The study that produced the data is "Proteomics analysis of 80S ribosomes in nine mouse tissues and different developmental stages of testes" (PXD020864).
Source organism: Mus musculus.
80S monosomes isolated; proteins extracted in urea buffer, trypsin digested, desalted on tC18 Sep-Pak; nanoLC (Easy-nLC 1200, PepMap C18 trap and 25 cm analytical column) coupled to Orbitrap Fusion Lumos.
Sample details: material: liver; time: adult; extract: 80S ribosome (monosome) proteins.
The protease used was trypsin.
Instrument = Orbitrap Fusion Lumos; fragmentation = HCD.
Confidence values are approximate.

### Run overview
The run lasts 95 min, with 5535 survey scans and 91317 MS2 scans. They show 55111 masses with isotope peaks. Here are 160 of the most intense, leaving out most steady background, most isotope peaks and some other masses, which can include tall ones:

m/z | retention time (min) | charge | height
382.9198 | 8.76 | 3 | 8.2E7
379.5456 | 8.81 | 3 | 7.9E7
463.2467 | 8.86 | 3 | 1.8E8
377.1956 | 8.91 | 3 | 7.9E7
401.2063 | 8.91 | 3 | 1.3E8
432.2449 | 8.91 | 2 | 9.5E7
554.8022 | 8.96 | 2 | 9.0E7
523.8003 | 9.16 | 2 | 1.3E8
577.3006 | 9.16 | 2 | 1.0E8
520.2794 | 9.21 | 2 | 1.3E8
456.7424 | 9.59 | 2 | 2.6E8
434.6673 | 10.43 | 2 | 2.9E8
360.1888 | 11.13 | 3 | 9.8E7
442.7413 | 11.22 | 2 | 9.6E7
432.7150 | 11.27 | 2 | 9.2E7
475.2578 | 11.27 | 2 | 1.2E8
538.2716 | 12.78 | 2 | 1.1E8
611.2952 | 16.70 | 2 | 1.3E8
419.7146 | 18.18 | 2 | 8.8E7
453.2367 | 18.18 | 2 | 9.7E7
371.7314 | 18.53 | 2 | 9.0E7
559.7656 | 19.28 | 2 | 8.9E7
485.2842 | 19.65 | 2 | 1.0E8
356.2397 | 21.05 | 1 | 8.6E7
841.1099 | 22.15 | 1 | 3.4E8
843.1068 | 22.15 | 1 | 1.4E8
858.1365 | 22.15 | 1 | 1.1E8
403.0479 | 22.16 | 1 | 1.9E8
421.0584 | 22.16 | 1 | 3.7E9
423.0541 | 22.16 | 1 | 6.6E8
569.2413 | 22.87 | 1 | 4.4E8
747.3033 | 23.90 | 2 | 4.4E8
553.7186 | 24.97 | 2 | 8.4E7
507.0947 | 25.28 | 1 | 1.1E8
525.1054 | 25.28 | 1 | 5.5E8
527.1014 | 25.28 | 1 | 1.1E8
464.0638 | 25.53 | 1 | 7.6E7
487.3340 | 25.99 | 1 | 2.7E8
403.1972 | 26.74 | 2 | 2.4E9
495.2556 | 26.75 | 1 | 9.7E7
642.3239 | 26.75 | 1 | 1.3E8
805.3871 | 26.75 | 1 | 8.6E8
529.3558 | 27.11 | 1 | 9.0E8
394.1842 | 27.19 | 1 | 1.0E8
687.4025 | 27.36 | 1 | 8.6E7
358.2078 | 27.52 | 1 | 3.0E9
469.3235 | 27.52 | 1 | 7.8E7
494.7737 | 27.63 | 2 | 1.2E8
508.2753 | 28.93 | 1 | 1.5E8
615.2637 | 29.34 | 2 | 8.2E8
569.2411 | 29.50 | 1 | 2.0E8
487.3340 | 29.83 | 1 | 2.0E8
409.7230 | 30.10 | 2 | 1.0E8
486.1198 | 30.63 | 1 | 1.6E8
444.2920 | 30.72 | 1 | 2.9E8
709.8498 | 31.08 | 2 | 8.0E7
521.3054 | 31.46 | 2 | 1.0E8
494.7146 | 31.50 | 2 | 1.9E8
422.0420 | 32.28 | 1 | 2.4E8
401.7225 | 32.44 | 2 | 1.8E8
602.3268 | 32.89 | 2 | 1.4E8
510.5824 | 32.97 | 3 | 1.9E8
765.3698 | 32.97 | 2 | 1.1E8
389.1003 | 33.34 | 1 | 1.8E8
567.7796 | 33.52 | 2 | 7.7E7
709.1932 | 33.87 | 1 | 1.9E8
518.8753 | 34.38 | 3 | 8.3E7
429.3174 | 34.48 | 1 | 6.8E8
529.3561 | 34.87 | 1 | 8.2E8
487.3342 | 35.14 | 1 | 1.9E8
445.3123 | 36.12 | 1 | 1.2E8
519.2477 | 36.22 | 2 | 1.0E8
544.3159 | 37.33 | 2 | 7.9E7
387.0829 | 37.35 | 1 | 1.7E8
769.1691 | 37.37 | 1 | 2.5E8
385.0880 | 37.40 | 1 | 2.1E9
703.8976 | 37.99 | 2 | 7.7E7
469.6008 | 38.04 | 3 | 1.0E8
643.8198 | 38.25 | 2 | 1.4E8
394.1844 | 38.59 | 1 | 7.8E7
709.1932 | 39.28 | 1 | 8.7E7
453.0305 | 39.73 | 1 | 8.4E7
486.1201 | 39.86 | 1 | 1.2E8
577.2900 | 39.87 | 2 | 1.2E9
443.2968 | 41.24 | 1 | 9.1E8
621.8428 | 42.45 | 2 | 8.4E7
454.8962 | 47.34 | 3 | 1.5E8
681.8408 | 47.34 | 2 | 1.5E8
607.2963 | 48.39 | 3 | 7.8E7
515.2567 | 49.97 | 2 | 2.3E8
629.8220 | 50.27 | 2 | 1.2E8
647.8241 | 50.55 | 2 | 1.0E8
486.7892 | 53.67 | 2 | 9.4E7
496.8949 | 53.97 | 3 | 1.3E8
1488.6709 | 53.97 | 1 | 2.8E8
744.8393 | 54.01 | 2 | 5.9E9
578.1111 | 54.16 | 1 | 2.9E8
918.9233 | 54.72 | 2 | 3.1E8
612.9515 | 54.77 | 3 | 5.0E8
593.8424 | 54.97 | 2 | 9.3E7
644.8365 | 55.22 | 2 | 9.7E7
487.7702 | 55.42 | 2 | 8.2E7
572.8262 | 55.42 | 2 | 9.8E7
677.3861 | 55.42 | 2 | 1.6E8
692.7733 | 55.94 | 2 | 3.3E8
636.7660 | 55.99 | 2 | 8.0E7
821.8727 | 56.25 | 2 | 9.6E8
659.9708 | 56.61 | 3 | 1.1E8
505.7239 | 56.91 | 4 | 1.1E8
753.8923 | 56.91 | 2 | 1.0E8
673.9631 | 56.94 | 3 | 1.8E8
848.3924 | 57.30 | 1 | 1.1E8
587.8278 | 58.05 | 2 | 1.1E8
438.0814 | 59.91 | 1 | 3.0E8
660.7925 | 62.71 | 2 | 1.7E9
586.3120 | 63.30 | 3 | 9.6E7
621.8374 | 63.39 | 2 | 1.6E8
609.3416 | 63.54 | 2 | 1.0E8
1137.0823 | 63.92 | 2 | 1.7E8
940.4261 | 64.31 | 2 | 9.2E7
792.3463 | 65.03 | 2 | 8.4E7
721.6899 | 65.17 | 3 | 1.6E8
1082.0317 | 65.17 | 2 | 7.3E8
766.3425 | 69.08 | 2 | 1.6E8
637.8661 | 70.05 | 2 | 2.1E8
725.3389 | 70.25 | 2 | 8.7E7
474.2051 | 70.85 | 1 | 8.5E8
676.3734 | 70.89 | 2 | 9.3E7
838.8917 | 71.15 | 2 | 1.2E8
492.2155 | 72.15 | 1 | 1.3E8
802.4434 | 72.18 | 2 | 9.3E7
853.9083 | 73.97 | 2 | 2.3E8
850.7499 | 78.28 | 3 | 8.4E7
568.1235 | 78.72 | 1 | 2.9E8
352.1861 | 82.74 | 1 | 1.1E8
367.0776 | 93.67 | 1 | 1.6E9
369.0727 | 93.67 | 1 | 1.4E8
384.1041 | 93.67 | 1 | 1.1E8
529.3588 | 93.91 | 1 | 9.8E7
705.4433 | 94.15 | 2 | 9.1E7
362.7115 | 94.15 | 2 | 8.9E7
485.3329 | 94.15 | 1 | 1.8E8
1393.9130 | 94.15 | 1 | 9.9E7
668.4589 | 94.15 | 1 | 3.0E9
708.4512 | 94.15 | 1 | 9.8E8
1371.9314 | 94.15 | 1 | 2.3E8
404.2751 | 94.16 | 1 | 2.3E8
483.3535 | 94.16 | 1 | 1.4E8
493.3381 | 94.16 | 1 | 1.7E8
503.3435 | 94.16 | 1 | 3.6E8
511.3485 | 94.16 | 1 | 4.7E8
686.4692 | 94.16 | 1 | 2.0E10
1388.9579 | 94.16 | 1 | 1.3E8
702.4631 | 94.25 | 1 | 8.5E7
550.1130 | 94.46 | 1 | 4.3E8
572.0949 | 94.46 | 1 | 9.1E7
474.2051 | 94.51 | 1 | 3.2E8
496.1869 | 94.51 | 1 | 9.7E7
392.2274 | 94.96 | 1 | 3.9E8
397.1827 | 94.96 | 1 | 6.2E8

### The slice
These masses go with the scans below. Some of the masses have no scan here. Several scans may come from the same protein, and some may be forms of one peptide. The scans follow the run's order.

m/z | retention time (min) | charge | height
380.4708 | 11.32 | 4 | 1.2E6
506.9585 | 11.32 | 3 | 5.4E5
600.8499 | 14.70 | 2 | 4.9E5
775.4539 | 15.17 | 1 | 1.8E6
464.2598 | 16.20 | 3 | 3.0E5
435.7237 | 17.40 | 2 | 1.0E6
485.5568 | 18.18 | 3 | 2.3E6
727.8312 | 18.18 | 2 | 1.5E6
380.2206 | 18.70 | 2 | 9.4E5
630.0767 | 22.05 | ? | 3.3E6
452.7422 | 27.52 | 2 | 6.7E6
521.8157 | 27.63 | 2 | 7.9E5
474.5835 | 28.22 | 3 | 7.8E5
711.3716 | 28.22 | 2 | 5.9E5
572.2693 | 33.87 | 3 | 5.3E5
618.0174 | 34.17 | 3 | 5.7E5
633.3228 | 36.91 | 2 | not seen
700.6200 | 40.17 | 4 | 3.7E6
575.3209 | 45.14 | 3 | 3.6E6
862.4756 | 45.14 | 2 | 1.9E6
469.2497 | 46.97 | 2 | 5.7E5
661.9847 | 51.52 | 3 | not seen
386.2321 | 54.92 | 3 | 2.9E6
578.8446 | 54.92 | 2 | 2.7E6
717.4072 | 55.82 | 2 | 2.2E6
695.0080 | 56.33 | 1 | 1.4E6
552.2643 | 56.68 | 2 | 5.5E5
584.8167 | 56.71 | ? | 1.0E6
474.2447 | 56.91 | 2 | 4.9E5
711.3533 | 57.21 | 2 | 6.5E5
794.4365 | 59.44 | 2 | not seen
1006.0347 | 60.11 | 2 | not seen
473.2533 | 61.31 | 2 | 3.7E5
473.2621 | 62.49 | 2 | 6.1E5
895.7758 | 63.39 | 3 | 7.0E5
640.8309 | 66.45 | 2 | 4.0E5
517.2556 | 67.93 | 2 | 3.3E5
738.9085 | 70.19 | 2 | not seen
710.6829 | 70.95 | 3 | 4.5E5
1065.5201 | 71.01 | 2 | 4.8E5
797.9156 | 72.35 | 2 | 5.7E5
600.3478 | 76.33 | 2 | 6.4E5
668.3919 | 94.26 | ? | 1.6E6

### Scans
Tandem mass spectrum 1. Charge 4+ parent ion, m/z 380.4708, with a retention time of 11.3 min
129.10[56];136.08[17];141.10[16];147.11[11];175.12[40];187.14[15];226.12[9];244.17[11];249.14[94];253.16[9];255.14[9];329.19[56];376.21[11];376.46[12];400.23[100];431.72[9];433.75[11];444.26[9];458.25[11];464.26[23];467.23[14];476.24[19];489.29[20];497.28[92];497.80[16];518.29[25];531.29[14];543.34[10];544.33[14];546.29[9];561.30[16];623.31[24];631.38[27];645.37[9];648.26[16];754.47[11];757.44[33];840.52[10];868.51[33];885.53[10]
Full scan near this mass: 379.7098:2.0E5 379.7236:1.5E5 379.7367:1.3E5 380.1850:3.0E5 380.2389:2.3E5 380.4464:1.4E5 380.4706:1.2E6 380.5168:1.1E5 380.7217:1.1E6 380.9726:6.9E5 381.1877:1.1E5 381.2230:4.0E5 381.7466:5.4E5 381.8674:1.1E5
Candidate sequences:
  KLRPLYNHPAGPR (99%)
Labelled peaks:
136.08  Y immonium
175.12  y1
226.12  int PAG
249.14  y5^2
255.14  y2-NH3
329.19  y3
376.21  parent-NH3^4
376.46  parent-NH3^4 M+1
400.23  y4
464.26  y12^3
497.28  y5
561.30  y10^2
868.51  b7-NH3
885.53  b7

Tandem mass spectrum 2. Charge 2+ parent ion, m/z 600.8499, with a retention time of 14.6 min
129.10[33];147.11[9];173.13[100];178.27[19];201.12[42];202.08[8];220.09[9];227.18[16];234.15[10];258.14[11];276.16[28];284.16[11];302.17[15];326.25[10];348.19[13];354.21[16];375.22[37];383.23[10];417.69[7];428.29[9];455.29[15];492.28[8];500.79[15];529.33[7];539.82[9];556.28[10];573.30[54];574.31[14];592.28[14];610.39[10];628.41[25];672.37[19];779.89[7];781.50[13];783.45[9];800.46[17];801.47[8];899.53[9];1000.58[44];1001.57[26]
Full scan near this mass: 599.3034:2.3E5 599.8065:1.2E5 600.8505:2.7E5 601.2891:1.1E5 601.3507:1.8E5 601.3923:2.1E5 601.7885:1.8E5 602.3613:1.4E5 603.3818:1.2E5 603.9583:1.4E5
Candidate sequences:
  TVTVKVPQKNS (99%)
Labelled peaks:
173.13  a2
201.12  b2
202.08  y2-H2O
220.09  y2
284.16  b3-H2O
302.17  b3
348.19  y3
354.21  int PQK
383.23  b4-H2O
428.29  int VTVK
492.28  y9-NH3^2
500.79  y9^2
529.33  b5
539.82  b10-NH3^2
556.28  y5-NH3
573.30  y5
610.39  b6-H2O
628.41  b6
672.37  y6
800.46  y7
899.53  y8
1000.58  y9

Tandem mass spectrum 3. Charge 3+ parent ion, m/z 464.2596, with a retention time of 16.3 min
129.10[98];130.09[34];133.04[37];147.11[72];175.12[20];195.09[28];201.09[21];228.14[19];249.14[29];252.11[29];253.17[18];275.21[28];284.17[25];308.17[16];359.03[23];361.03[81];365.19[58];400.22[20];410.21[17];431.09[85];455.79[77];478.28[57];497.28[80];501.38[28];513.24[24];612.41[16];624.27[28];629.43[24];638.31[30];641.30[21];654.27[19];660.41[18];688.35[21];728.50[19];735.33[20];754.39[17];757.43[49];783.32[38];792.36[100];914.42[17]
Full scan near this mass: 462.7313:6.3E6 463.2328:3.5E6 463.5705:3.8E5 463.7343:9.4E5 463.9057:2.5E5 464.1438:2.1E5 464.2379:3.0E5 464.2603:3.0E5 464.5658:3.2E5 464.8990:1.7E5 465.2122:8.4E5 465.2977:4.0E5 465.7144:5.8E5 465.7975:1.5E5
Compared with scan 1, the neutral mass is about 128.10 Da lighter. The peaks in common include that scan's y1, y5 and y5^2. Shifted by that mass: scan 1's b7 to 757.43 (b6 here).
Candidate sequences:
  LRPLYNHPAGPR (90%)
Labelled peaks:
175.12  y1
249.14  y5^2
253.17  b2-NH3
497.28  y5
757.43  b6

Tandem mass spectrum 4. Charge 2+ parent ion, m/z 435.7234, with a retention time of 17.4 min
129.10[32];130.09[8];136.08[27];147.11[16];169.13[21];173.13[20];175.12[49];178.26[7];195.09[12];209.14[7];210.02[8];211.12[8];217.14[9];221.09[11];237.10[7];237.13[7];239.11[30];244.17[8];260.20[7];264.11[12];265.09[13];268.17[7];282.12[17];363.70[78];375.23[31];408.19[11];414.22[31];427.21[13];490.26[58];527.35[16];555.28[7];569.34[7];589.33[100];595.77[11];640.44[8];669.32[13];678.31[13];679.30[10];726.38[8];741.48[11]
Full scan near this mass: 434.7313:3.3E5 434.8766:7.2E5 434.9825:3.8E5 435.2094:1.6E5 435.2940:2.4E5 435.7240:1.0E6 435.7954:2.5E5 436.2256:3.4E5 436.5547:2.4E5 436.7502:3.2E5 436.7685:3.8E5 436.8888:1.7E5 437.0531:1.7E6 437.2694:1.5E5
Candidate sequences:
  (carb)-THVDSLR (90%)
Labelled peaks:
175.12  y1
209.14  int HV-CO
237.13  int HV
264.11  b2-H2O
282.12  b2
363.70  y6^2
375.23  y3
427.21  parent-NH3^2
490.26  y4
589.33  y5
726.38  y6

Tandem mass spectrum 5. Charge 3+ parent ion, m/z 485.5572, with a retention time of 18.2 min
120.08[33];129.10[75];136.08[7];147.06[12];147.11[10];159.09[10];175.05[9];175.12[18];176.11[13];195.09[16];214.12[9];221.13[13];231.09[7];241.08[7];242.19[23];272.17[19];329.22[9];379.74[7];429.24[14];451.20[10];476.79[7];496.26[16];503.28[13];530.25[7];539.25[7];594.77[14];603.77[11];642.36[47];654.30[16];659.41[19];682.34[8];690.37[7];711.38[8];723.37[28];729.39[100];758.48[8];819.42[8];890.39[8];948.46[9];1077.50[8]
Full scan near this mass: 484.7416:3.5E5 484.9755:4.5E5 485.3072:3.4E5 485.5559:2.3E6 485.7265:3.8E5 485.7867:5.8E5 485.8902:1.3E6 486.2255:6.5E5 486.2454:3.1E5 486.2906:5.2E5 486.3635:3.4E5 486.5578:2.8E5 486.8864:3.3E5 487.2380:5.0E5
Candidate sequences:
  FTEEEEQQMKR (99%)
Labelled peaks:
120.08  F immonium
175.12  y1
221.13  a2
530.25  y8-H2O^2
539.25  y8^2
594.77  y9-H2O^2
603.77  y9^2
654.30  y10^2
690.37  y5
819.42  y6
948.46  y7
1077.50  y8

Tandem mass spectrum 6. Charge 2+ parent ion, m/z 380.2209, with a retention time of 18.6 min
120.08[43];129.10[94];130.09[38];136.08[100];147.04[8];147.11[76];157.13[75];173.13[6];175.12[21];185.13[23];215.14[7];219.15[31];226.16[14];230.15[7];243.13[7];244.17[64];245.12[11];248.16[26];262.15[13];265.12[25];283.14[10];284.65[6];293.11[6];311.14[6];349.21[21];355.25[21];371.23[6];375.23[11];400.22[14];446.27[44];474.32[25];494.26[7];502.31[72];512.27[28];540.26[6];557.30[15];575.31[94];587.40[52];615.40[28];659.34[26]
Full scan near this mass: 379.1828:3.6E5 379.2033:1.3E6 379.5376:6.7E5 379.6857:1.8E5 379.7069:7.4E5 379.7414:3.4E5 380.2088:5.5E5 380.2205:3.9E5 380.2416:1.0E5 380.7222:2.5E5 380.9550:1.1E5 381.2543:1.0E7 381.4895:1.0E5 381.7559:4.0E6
Candidate sequences:
  ALEAISR (90%)
Labelled peaks:
157.13  a2
175.12  y1
185.13  b2
245.12  y2-NH3
262.15  y2
375.23  y3
446.27  y4
557.30  y5-H2O
575.31  y5

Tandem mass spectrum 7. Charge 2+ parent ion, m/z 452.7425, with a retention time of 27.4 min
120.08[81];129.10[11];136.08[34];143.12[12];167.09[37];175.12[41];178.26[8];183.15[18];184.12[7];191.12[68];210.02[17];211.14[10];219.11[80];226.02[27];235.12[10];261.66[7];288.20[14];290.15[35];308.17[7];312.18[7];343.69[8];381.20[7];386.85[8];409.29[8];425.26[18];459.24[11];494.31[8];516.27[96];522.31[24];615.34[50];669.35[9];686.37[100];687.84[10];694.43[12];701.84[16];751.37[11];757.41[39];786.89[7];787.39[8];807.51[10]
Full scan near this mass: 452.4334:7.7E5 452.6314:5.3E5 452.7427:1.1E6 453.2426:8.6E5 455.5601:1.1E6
Candidate sequences:
  FAAVGFHR (99%)
Labelled peaks:
120.08  F immonium
175.12  y1
191.12  a2
219.11  b2
290.15  b3
308.17  y5^2
312.18  y2
343.69  y6^2
516.27  y4
615.34  y5
669.35  y6-NH3
686.37  y6
757.41  y7

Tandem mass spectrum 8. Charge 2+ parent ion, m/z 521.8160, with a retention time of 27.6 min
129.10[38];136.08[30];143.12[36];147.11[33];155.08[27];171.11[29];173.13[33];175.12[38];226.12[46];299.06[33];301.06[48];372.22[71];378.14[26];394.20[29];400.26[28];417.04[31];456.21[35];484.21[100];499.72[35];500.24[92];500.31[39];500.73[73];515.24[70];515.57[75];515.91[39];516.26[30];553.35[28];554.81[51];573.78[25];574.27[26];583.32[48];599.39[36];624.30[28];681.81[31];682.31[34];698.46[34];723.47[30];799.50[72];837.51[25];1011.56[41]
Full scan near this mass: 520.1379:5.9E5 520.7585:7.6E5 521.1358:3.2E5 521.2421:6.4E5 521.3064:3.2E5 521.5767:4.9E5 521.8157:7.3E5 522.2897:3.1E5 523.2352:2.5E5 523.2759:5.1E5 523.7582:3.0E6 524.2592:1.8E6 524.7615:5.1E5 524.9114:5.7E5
Candidate sequences:
  (carb)-TVTVKVPQK (85%)
Labelled peaks:
129.10  y1-H2O
147.11  y1
226.12  b2-H2O
372.22  y3
400.26  y7^2
599.39  y5
698.46  y6
799.50  y7

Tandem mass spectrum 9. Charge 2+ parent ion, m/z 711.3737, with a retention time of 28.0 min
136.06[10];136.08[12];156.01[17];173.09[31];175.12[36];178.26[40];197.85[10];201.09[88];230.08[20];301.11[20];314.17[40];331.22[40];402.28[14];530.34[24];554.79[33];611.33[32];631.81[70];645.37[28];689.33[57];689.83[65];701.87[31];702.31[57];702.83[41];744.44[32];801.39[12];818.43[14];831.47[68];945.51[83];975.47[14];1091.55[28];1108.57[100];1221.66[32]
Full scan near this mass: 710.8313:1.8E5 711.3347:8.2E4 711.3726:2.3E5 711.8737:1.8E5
Candidate sequences:
  AEIYNSVDQVKR (99%)
Labelled peaks:
136.08  Y immonium
173.09  a2
175.12  y1
201.09  b2
314.17  b3
402.28  y3
530.34  y4
554.79  y9^2
611.33  y10^2
645.37  y5
744.44  y6
831.47  y7
945.51  y8
1091.55  y9-NH3
1108.57  y9
1221.66  y10

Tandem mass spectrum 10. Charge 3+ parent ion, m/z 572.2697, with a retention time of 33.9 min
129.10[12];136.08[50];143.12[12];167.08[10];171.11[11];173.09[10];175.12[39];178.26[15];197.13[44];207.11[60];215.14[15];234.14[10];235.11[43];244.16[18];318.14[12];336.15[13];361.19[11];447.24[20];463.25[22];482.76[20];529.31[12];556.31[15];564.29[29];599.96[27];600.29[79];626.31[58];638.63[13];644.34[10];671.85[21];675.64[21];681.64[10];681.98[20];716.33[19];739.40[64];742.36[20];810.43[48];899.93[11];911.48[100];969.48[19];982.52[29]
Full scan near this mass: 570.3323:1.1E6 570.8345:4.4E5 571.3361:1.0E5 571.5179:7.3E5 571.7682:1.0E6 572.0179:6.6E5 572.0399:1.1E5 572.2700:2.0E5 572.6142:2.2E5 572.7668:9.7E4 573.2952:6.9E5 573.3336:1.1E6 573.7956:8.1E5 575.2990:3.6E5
Candidate sequences:
  (pyro)-QM(ox)NPYIQVTSHQNR (90%)
Labelled peaks:
136.08  Y immonium
175.12  y1
671.85  y11^2
742.36  y6
969.48  y8

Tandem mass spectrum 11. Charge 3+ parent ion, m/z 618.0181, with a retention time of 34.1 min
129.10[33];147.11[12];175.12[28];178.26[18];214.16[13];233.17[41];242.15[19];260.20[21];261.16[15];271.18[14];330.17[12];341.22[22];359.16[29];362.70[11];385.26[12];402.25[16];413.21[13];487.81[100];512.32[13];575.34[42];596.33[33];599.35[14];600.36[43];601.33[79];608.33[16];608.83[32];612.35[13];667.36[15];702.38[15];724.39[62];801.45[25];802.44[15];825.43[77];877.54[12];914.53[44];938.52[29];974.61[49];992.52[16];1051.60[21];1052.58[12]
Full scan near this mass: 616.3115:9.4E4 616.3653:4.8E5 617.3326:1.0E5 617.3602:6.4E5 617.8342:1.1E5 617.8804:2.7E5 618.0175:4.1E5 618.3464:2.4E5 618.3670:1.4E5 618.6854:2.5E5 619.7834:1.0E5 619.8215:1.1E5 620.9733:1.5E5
Candidate sequences:
  KSVTGQTVLITGAGHGIGR (99%)
Labelled peaks:
175.12  y1
362.70  y8^2
402.25  y4
596.33  y6
601.33  b6
612.35  parent-NH3^3
667.36  y7
702.38  b7
724.39  y8
801.45  b8
802.44  b17-NH3^2
825.43  y9
914.53  b9
938.52  y10
1051.60  y11

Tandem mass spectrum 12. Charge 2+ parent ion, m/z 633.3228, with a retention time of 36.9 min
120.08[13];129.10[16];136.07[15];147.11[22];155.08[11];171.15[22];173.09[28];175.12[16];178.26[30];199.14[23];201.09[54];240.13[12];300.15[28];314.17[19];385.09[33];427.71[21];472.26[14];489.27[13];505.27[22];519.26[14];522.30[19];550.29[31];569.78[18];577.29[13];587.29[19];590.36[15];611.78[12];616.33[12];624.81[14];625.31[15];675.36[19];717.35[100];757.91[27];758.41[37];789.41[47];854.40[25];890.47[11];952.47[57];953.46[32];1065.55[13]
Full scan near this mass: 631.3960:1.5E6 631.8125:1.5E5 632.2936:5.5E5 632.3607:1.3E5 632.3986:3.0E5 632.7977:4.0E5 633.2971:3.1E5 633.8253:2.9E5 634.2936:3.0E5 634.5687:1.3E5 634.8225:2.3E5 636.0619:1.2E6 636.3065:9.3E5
Against scan 9, the neutral mass is about 156.10 Da lighter. Shared peaks include scan 9's b2 and b3. Shifted by that mass: scan 9's y5 to 489.27 (y4 here), y7 to 675.36 (y6 here), y8 to 789.41 (y7 here), y9 to 952.47 (y8 here), y10 to 1065.55 (y9 here).
Candidate sequences:
  AEIYNSVDQVK (99%)
Labelled peaks:
129.10  y1-H2O
136.07  Y immonium
147.11  y1
173.09  a2
201.09  b2
314.17  b3
489.27  y4
624.81  parent-NH3^2
625.31  parent-NH3^2 M+1
675.36  y6
789.41  y7
952.47  y8
1065.55  y9

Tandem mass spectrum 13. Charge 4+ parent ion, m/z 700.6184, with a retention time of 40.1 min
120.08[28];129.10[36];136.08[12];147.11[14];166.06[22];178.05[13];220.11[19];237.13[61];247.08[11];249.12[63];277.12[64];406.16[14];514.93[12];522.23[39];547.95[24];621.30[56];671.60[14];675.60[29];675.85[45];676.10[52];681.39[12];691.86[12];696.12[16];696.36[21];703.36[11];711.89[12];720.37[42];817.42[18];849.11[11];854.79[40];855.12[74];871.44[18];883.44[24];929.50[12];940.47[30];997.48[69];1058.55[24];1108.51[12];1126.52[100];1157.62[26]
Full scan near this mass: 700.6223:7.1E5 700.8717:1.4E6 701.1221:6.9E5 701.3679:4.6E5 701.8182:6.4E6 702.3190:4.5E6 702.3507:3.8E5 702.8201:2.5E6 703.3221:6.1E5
Candidate sequences: no confident match

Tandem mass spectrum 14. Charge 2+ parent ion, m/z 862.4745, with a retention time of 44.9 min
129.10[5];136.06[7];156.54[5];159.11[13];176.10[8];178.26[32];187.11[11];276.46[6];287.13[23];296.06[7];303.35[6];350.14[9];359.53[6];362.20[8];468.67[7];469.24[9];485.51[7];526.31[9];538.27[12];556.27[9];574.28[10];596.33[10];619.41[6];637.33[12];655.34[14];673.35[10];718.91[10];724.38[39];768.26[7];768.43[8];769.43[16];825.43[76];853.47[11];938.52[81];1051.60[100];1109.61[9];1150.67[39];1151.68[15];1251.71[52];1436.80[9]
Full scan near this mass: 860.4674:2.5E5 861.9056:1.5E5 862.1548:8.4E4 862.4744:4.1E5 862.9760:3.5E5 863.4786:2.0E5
Compared with scan 11, this peptide measures about 128.10 Da lighter. The peaks in common include that scan's y6, y8, y9, y10 and y11. Shifted by that mass: that scan's b7 to 574.28 (b6 here), b8 to 673.35 (b7 here).
Candidate sequences:
  SVTGQTVLITGAGHGIGR (99%)
Labelled peaks:
159.11  a2
187.11  b2
287.13  int TGQ
526.31  y11^2
556.27  b6-H2O
574.28  b6
596.33  y6
655.34  b7-H2O
673.35  b7
718.91  y15^2
724.38  y8
768.43  b8-H2O
769.43  y16^2
825.43  y9
853.47  parent-H2O^2
938.52  y10
1051.60  y11
1150.67  y12
1251.71  y13
1436.80  y15

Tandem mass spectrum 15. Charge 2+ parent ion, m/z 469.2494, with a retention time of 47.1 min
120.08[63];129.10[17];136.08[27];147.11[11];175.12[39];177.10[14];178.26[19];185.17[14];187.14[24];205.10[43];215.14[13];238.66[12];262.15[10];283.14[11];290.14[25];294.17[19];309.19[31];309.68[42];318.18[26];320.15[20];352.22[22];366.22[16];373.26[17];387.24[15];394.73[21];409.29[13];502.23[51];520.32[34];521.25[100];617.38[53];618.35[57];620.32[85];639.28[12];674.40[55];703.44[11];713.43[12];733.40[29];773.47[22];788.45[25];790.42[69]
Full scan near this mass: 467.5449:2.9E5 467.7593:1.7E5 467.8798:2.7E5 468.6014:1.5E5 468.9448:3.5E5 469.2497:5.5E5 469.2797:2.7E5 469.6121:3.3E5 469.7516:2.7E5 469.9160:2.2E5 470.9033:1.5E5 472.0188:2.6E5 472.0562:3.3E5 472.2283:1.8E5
Candidate sequences:
  FGLVC(cam)VSR (99%)
Labelled peaks:
120.08  F immonium
175.12  y1
177.10  a2
205.10  b2
262.15  y2
318.18  b3
521.25  y4
620.32  y5
733.40  y6
790.42  y7
Apparently also in the isolation window: HRPLNLGPFVVR (3+), giving b2 294.17, y3 373.26, y4 520.32, y5 617.38, b5 618.35, y6 674.40, b7 788.45

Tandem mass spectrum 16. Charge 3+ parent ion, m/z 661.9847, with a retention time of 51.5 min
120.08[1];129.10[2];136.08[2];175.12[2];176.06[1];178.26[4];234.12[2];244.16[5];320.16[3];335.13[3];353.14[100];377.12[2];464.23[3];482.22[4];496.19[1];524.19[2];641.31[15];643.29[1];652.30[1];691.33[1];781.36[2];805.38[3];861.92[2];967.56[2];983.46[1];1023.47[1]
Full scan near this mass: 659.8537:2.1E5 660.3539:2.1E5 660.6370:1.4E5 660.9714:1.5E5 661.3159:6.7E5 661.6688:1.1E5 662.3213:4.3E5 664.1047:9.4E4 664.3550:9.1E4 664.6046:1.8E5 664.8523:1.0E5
Candidate sequences:
  NFILDQC(cam)NVYNSGQRR (85%)
Labelled peaks:
120.08  F immonium
136.08  Y immonium
175.12  y1
234.12  a2
691.33  y11^2
805.38  y13^2
861.92  y14^2

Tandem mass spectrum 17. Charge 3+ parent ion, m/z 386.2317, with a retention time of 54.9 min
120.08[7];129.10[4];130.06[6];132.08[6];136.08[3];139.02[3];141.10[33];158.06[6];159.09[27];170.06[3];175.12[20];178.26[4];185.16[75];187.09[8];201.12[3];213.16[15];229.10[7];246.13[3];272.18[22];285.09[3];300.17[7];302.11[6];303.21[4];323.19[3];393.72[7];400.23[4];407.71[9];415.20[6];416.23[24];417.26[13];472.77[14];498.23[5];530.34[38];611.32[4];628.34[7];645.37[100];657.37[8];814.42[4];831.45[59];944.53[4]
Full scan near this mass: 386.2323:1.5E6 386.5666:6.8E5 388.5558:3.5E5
Candidate sequences:
  LVLWDINKR (99%)
Labelled peaks:
159.09  W immonium
175.12  y1
185.16  a2
213.16  b2
272.18  int LW-CO
300.17  int LW
302.11  int WD
303.21  y2
323.19  y5^2
400.23  y3-NH3
407.71  y6-NH3^2
415.20  int LWD
416.23  y6^2
417.26  y3
472.77  y7^2
530.34  y4
628.34  y5-NH3
645.37  y5
814.42  y6-NH3
831.45  y6
944.53  y7

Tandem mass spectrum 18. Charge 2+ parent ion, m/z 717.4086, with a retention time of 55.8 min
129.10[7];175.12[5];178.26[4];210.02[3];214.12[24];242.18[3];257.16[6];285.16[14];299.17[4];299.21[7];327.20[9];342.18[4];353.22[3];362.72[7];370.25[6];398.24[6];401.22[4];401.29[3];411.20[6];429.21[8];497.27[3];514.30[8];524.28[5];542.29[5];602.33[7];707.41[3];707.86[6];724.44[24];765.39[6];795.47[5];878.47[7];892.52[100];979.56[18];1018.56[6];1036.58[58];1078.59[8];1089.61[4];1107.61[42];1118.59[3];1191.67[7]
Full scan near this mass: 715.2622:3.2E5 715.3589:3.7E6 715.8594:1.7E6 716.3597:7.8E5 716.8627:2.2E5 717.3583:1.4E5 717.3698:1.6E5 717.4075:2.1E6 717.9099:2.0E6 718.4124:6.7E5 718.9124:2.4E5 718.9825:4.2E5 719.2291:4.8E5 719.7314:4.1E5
Candidate sequences:
  GGVIAGSPAPPELIR (99%)
Labelled peaks:
175.12  y1
214.12  b3
299.21  a4
327.20  b4
370.25  a5
398.24  b5
401.29  y3
514.30  a7
524.28  b7-H2O
542.29  b7
707.41  y6-NH3
724.44  y6
795.47  y7
892.52  y8
979.56  y9
1018.56  y10-H2O
1036.58  y10
1089.61  y11-H2O
1107.61  y11

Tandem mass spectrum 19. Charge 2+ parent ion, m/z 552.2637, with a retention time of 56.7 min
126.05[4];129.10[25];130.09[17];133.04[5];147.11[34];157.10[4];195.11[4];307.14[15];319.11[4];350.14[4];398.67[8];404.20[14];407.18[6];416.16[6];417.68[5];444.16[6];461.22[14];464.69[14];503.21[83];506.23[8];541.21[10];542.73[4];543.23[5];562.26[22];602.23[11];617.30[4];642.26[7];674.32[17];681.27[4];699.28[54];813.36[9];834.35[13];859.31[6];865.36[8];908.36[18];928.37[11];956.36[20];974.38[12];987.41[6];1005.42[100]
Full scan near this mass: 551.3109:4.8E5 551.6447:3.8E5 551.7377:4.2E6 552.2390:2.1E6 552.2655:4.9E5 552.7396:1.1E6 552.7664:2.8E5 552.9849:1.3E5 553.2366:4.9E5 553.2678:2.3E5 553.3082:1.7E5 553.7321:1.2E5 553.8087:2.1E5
Candidate sequences:
  (carb)-LLC(cam)GGGAAADR (40%)
Labelled peaks:
129.10  a1
133.04  C(cam) immonium
157.10  b1
417.68  y9^2
617.30  y7
674.32  y8
834.35  y9

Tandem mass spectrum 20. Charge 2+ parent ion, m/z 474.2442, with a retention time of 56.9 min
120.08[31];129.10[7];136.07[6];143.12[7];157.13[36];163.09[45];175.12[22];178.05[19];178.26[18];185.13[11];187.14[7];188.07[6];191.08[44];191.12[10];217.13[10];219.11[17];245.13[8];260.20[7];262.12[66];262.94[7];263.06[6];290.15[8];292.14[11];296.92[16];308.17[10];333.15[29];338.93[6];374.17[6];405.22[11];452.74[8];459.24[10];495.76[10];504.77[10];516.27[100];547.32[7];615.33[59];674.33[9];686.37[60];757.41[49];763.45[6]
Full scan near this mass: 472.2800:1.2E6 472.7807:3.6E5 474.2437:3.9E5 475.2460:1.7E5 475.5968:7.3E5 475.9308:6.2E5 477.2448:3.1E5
Relative to scan 7, the neutral mass is about 43.00 Da heavier. The peaks in common include that scan's y1, y4, y5, y5^2, y6 and y7. Moved by the same mass: scan 7's b2 to 262.12, b3 to 333.15.
Candidate sequences:
  (carb)-FAAVGFHR (90%)
Labelled peaks:
120.08  F immonium
163.09  a1
175.12  y1
191.08  b1
262.12  b2
308.17  y5^2
333.15  b3
459.24  y3
516.27  y4
615.33  y5
686.37  y6
757.41  y7

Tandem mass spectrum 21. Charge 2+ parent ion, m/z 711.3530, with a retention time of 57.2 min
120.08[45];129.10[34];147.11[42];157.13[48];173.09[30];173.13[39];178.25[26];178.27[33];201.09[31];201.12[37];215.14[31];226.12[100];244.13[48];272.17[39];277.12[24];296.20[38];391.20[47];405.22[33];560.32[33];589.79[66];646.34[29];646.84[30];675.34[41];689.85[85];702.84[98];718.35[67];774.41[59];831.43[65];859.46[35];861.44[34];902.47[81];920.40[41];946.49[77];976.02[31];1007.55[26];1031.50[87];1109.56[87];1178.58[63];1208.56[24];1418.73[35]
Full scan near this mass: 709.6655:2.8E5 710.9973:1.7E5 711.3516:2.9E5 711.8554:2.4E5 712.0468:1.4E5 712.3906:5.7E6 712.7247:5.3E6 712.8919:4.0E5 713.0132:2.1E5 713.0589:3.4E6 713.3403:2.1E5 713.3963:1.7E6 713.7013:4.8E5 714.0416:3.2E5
Candidate sequences:
  (carb)-SLFEQVDREQK (85%)
Labelled peaks:
120.08  F immonium
129.10  y1-H2O
147.11  y1
226.12  b2-H2O
244.13  b2
277.12  int FE
391.20  b3
560.32  y4
589.79  y9^2
646.34  y10^2
646.84  y10^2 M+1
675.34  y5
702.84  parent-NH3^2
774.41  y6
902.47  y7
1031.50  y8
1178.58  y9

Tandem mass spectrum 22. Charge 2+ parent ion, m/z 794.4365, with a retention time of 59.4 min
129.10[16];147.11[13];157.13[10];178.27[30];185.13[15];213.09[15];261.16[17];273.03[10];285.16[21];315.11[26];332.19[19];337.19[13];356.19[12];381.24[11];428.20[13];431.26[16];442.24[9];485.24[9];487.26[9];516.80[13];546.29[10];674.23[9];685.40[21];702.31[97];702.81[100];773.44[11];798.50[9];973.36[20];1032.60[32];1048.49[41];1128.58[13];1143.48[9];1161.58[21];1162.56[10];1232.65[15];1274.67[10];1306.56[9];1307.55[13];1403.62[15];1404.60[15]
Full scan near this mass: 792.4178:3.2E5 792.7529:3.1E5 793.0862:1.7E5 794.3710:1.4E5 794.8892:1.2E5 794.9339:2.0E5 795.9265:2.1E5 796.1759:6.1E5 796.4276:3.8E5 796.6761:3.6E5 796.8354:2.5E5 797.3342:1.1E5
Candidate sequences:
  (carb)-LQAEAPHIVVGTPGR (40%)
Labelled peaks:
129.10  a1
285.16  b2
356.19  b3
485.24  b4
487.26  y5
516.80  y10^2
685.40  y7
1032.60  y10

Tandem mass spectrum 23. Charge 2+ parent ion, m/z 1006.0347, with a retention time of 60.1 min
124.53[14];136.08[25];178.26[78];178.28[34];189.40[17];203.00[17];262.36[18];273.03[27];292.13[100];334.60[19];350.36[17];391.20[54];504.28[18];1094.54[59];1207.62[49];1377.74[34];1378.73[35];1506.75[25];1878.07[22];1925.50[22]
Candidate sequences:
  YQVIEGIISPVNDSYGKK as its M+1 isotope (90%)
Labelled peaks:
136.08  Y immonium
292.13  b2
391.20  b3
504.28  b4
1094.54  y10
1207.62  y11
1377.74  y13
1378.73  y13 M+1

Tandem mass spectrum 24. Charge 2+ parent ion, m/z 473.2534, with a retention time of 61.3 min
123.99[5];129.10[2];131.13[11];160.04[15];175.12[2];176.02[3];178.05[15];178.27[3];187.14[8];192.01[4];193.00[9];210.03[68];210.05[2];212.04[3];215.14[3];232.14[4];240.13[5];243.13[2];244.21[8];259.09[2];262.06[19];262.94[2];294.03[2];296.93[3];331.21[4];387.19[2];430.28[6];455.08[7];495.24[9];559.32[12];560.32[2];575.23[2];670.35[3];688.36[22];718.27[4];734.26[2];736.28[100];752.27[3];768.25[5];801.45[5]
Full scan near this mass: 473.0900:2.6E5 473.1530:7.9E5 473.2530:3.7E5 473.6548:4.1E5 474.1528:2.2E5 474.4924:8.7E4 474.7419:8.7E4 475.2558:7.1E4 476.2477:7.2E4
Candidate sequences:
  (carb)-TIEEVVGR (90%)
Labelled peaks:
175.12  y1
232.14  y2
240.13  b2-H2O
331.21  y3
387.19  b3
430.28  y4
559.32  y5
670.35  y6-H2O
688.36  y6
801.45  y7

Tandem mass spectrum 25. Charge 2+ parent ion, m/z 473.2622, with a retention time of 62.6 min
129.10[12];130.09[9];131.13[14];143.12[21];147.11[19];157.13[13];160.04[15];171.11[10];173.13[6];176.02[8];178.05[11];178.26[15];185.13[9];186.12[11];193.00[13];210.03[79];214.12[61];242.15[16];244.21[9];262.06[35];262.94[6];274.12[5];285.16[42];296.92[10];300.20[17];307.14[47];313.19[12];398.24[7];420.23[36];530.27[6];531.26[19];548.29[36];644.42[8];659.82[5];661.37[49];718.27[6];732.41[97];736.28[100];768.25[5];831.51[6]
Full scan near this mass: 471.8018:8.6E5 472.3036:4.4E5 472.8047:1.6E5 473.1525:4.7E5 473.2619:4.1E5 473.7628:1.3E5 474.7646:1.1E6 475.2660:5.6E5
Candidate sequences:
  (carb)-GIALQLC(cam)K (85%)
Labelled peaks:
129.10  y1-H2O
130.09  y1-NH3
147.11  y1
157.13  int IA-CO
185.13  int IA
186.12  a2
214.12  b2
242.15  int LQ
274.12  int LC(cam)
285.16  b3
307.14  y2
313.19  int ALQ
398.24  b4
420.23  y3
530.27  y4-H2O
531.26  y4-NH3
548.29  y4
661.37  y5
732.41  y6

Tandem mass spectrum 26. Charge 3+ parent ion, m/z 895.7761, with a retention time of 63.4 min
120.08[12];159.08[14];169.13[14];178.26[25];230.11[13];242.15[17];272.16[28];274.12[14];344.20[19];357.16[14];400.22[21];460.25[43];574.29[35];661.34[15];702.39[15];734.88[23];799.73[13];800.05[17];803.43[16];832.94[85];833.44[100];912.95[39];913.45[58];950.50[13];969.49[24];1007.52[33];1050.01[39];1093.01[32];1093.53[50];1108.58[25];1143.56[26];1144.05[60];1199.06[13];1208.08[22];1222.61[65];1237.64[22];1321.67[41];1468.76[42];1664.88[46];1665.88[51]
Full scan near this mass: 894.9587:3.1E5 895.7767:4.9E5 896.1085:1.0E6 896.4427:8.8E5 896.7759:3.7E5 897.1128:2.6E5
Candidate sequences:
  TGIQTSC(cam)LC(cam)PVFVNTGFTKNPSTR (99%)
Labelled peaks:
120.08  F immonium
159.08  b2
230.11  int QT
242.15  int IQ
272.16  b3
274.12  int C(cam)L
344.20  int PVF
357.16  int C(cam)PV
400.22  b4
460.25  y4
574.29  y5
661.34  y12^2
702.39  y6
734.88  y13^2
803.43  y7
832.94  y15^2
833.44  y15^2 M+1
912.95  y16^2
913.45  y16^2 M+1
950.50  y8
969.49  y17^2
1007.52  y9
1093.01  y19^2
1108.58  y10
1143.56  y20^2
1199.06  y21-NH3^2
1222.61  y11
1321.67  y12
1468.76  y13
1664.88  y15
1665.88  y15 M+1

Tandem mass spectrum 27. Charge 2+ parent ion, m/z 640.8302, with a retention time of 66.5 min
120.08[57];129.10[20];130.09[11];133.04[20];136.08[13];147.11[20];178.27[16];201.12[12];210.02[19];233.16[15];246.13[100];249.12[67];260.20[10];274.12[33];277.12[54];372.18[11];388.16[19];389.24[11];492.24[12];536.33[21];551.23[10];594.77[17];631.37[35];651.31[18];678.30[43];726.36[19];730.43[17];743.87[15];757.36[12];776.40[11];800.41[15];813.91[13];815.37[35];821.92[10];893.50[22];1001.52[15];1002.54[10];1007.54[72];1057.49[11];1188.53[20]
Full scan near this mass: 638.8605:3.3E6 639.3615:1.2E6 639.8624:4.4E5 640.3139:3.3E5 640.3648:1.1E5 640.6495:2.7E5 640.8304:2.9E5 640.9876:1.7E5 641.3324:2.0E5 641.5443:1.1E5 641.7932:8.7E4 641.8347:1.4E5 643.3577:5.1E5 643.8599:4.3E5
Candidate sequences:
  C(cam)LNYVLEELK (99%)
Labelled peaks:
129.10  y1-H2O
130.09  y1-NH3
133.04  a1
136.08  Y immonium
147.11  y1
246.13  a2
260.20  y2
274.12  b2
372.18  int LEE
388.16  b3
389.24  y3
551.23  b4
631.37  y5
730.43  y6
893.50  y7
1007.54  y8

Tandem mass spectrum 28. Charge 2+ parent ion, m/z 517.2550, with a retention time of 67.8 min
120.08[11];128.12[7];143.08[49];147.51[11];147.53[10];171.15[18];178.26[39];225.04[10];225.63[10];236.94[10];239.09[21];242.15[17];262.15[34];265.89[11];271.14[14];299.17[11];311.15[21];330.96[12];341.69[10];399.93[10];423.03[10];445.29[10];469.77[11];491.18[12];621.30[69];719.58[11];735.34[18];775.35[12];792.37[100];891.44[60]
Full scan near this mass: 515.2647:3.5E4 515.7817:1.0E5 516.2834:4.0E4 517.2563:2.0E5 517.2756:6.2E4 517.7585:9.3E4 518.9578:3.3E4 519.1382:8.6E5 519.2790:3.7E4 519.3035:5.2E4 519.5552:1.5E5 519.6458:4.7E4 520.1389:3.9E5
Candidate sequences:
  (carb)-VVGNPFDSR (80%)
Labelled peaks:
120.08  F immonium
143.08  b1
242.15  b2
262.15  y2
271.14  int VGN
299.17  b3
311.15  y5^2
621.30  y5
735.34  y6
775.35  y7-NH3
792.37  y7
891.44  y8

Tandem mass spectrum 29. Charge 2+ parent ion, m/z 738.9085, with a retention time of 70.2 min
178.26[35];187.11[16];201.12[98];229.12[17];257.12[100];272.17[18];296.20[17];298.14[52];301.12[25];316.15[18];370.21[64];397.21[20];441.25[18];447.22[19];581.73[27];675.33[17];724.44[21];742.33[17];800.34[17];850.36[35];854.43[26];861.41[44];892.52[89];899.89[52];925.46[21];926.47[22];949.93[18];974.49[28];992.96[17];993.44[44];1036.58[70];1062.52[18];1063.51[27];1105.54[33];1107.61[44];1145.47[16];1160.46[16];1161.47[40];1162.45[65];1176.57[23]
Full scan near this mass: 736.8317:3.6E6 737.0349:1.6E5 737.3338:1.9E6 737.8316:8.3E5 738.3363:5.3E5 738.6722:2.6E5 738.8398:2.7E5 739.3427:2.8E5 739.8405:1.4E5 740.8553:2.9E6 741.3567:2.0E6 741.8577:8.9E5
Candidate sequences:
  (carb)-GGVIAGSPAPPELIR (35%)
Labelled peaks:
257.12  b3
370.21  b4
441.25  b5
724.44  y6
892.52  y8
1036.58  y10
1107.61  y11

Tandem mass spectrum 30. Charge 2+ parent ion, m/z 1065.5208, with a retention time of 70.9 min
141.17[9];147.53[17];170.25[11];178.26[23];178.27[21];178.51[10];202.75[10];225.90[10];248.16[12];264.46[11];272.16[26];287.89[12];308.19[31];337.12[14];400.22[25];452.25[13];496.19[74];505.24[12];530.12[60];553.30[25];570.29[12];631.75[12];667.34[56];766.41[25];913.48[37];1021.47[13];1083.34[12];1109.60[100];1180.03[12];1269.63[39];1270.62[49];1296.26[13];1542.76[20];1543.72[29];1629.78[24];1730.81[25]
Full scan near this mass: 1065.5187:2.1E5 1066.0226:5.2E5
Relative to scan 26, the neutral mass is about 555.28 Da lighter. Recurring here: that scan's b3 and b4. Moved by the same mass: scan 26's y7 to 248.16 (y2 here), y9 to 452.25 (y4 here), y10 to 553.30 (y5 here), y11 to 667.34 (y6 here), y12 to 766.41 (y7 here).
Candidate sequences:
  TGIQTSC(cam)LC(cam)PVFVNTGFTK (99%)
Labelled peaks:
248.16  y2
272.16  b3
400.22  b4
452.25  y4
553.30  y5
570.29  b6-H2O
667.34  y6
766.41  y7
913.48  y8
1109.60  y10
1269.63  y11
1629.78  y14
1730.81  y15

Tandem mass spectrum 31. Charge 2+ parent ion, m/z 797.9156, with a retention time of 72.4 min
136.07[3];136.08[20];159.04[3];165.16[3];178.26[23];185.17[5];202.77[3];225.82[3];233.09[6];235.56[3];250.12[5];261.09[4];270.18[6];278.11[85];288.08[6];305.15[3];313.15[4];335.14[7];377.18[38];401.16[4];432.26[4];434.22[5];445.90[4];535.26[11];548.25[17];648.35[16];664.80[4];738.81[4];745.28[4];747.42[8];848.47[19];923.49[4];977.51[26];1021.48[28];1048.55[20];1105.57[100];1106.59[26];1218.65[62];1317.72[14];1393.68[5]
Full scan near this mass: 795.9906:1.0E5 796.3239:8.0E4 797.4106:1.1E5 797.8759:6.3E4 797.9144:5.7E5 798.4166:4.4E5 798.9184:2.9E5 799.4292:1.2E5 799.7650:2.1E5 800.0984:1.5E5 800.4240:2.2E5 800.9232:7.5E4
Candidate sequences:
  YNVLGAETVLTQMR (99%)
Labelled peaks:
136.08  Y immonium
250.12  a2
261.09  b2-NH3
270.18  int VLG
278.11  b2
377.18  b3
434.22  y3
535.26  y4
648.35  y5
747.42  y6
848.47  y7
977.51  y8
1048.55  y9
1105.57  y10
1218.65  y11
1317.72  y12

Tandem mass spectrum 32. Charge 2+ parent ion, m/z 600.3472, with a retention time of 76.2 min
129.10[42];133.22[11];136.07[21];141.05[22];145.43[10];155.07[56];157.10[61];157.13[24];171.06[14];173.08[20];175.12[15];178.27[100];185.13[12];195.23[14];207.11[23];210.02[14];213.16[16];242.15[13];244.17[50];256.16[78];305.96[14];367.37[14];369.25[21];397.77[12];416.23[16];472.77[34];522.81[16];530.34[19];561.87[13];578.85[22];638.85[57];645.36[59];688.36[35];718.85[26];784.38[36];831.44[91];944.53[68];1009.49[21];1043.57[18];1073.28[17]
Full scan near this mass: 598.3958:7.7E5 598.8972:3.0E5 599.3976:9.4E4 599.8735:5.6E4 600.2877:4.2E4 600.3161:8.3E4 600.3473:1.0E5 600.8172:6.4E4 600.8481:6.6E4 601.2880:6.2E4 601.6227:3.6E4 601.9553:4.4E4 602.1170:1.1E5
Compared with scan 17, this peptide measures about 43.01 Da heavier. The peaks in common include that scan's y1, y4, y5, y6, y6^2, y7 and y7^2. Moved by the same mass: that scan's b2 to 256.16.
Candidate sequences:
  (carb)-LVLWDINKR (85%)
Labelled peaks:
129.10  a1
157.10  b1
175.12  y1
213.16  int VL
256.16  b2
369.25  b3
416.23  y6^2
472.77  y7^2
530.34  y4
645.36  y5
831.44  y6
944.53  y7

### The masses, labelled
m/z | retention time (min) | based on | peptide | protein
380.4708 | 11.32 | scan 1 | KLRPLYNHPAGPR | Mpc2
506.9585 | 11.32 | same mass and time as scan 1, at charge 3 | KLRPLYNHPAGPR | Mpc2
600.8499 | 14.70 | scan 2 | TVTVKVPQKNS | Aldh2
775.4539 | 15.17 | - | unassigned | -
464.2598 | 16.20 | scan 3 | LRPLYNHPAGPR | Mpc2
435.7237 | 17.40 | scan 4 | (carb)-THVDSLR | Apoa1
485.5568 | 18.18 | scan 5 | FTEEEEQQMKR | Prodh
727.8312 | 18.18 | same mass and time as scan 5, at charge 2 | FTEEEEQQMKR | Prodh
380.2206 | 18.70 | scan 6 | ALEAISR | Acsf2
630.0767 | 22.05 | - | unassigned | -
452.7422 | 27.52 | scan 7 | FAAVGFHR | Hsd17b13 (or a close relative)
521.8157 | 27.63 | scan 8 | (carb)-TVTVKVPQK | Aldh2
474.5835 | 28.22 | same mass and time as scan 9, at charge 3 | AEIYNSVDQVKR | Hsd17b13
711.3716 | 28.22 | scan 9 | AEIYNSVDQVKR | Hsd17b13
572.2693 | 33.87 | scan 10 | (pyro)-QM(ox)NPYIQVTSHQNR | Uba1
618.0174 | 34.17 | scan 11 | KSVTGQTVLITGAGHGIGR | Hsd17b13
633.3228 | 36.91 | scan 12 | AEIYNSVDQVK | Hsd17b13
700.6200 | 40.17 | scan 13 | unassigned | -
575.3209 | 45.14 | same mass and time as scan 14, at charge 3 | SVTGQTVLITGAGHGIGR | Hsd17b13
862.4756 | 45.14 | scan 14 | SVTGQTVLITGAGHGIGR | Hsd17b13
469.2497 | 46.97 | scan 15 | FGLVC(cam)VSR | Nmnat3
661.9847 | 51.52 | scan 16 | NFILDQC(cam)NVYNSGQRR | Hnrnpul2
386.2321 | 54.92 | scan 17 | LVLWDINKR | Hsd17b13
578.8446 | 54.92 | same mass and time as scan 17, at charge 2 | LVLWDINKR | Hsd17b13
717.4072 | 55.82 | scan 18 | GGVIAGSPAPPELIR | Acsf2
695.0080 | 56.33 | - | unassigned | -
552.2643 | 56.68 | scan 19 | (carb)-LLC(cam)GGGAAADR (only a guess) | Aldh2, if the peptide is right
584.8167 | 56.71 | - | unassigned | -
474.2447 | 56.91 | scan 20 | (carb)-FAAVGFHR | Hsd17b13 (or a close relative)
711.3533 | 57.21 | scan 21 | (carb)-SLFEQVDREQK | Dhrs1
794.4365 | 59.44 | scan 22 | (carb)-LQAEAPHIVVGTPGR (only a guess) | Eif4a2, if the peptide is right
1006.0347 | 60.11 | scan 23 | YQVIEGIISPVNDSYGKK as its M+1 isotope | Nmnat3
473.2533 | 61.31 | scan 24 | (carb)-TIEEVVGR | Aldh2
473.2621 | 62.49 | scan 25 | (carb)-GIALQLC(cam)K | Dhrs1
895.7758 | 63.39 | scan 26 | TGIQTSC(cam)LC(cam)PVFVNTGFTKNPSTR | Hsd17b13
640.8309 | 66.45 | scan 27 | C(cam)LNYVLEELK | Prodh
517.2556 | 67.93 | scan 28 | (carb)-VVGNPFDSR (uncertain) | Aldh2, if the peptide is right
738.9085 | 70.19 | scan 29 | (carb)-GGVIAGSPAPPELIR (only a guess) | Acsf2, if the peptide is right
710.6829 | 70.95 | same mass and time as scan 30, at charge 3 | TGIQTSC(cam)LC(cam)PVFVNTGFTK | Hsd17b13
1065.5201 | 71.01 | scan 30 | TGIQTSC(cam)LC(cam)PVFVNTGFTK | Hsd17b13
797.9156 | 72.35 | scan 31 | YNVLGAETVLTQMR | Hnrnpul2
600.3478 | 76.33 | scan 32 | (carb)-LVLWDINKR | Hsd17b13
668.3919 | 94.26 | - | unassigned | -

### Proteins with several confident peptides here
- Scans 1 and 3: 2 peptides of Mitochondrial pyruvate carrier 2 (Mpc2, Q9D023). These scans cover residues 27-39 of its 127 residues.
- Scans 2, 8 and 24: 3 peptides of Aldehyde dehydrogenase, mitochondrial (Aldh2, P47738). These scans cover residues 431-438 and 509-519 of its 519 residues. Scans 19 and 28 may belong here too.
- Scans 5 and 27: 2 peptides of Proline dehydrogenase 1, mitochondrial (Prodh, Q9WU79). These scans cover residues 347-357 and 476-485 of its 599 residues.
- Scans 6 and 18: 2 peptides of Medium-chain acyl-CoA ligase ACSF2, mitochondrial (Acsf2, Q8VCW8). These scans cover residues 341-347 and 379-393 of its 615 residues. Scan 29 may belong here too.
- Scans 7, 9, 11, 12, 14, 17, 20, 26, 30 and 32: 8 peptides of 17-beta-hydroxysteroid dehydrogenase 13 (Hsd17b13, Q8VCR2). These scans cover residues 32-50, 63-71, 98-109, 190-197 and 209-232 of its 304 residues. 1 of the peptides could also come from a close relative.
- Scans 15 and 23: 2 peptides of Nicotinamide/nicotinic acid mononucleotide adenylyltransferase 3 (Nmnat3, Q99JR6). These scans cover residues 39-56 and 159-166 of its 245 residues.
- Scans 16 and 31: 2 peptides of Heterogeneous nuclear ribonucleoprotein U-like protein 2 (Hnrnpul2, Q00PI9). These scans cover residues 479-492 and 530-545 of its 745 residues.
- Scans 21 and 25: 2 peptides of Dehydrogenase/reductase SDR family member 1 (Dhrs1, Q99L04). These scans cover residues 22-29 and 73-83 of its 313 residues.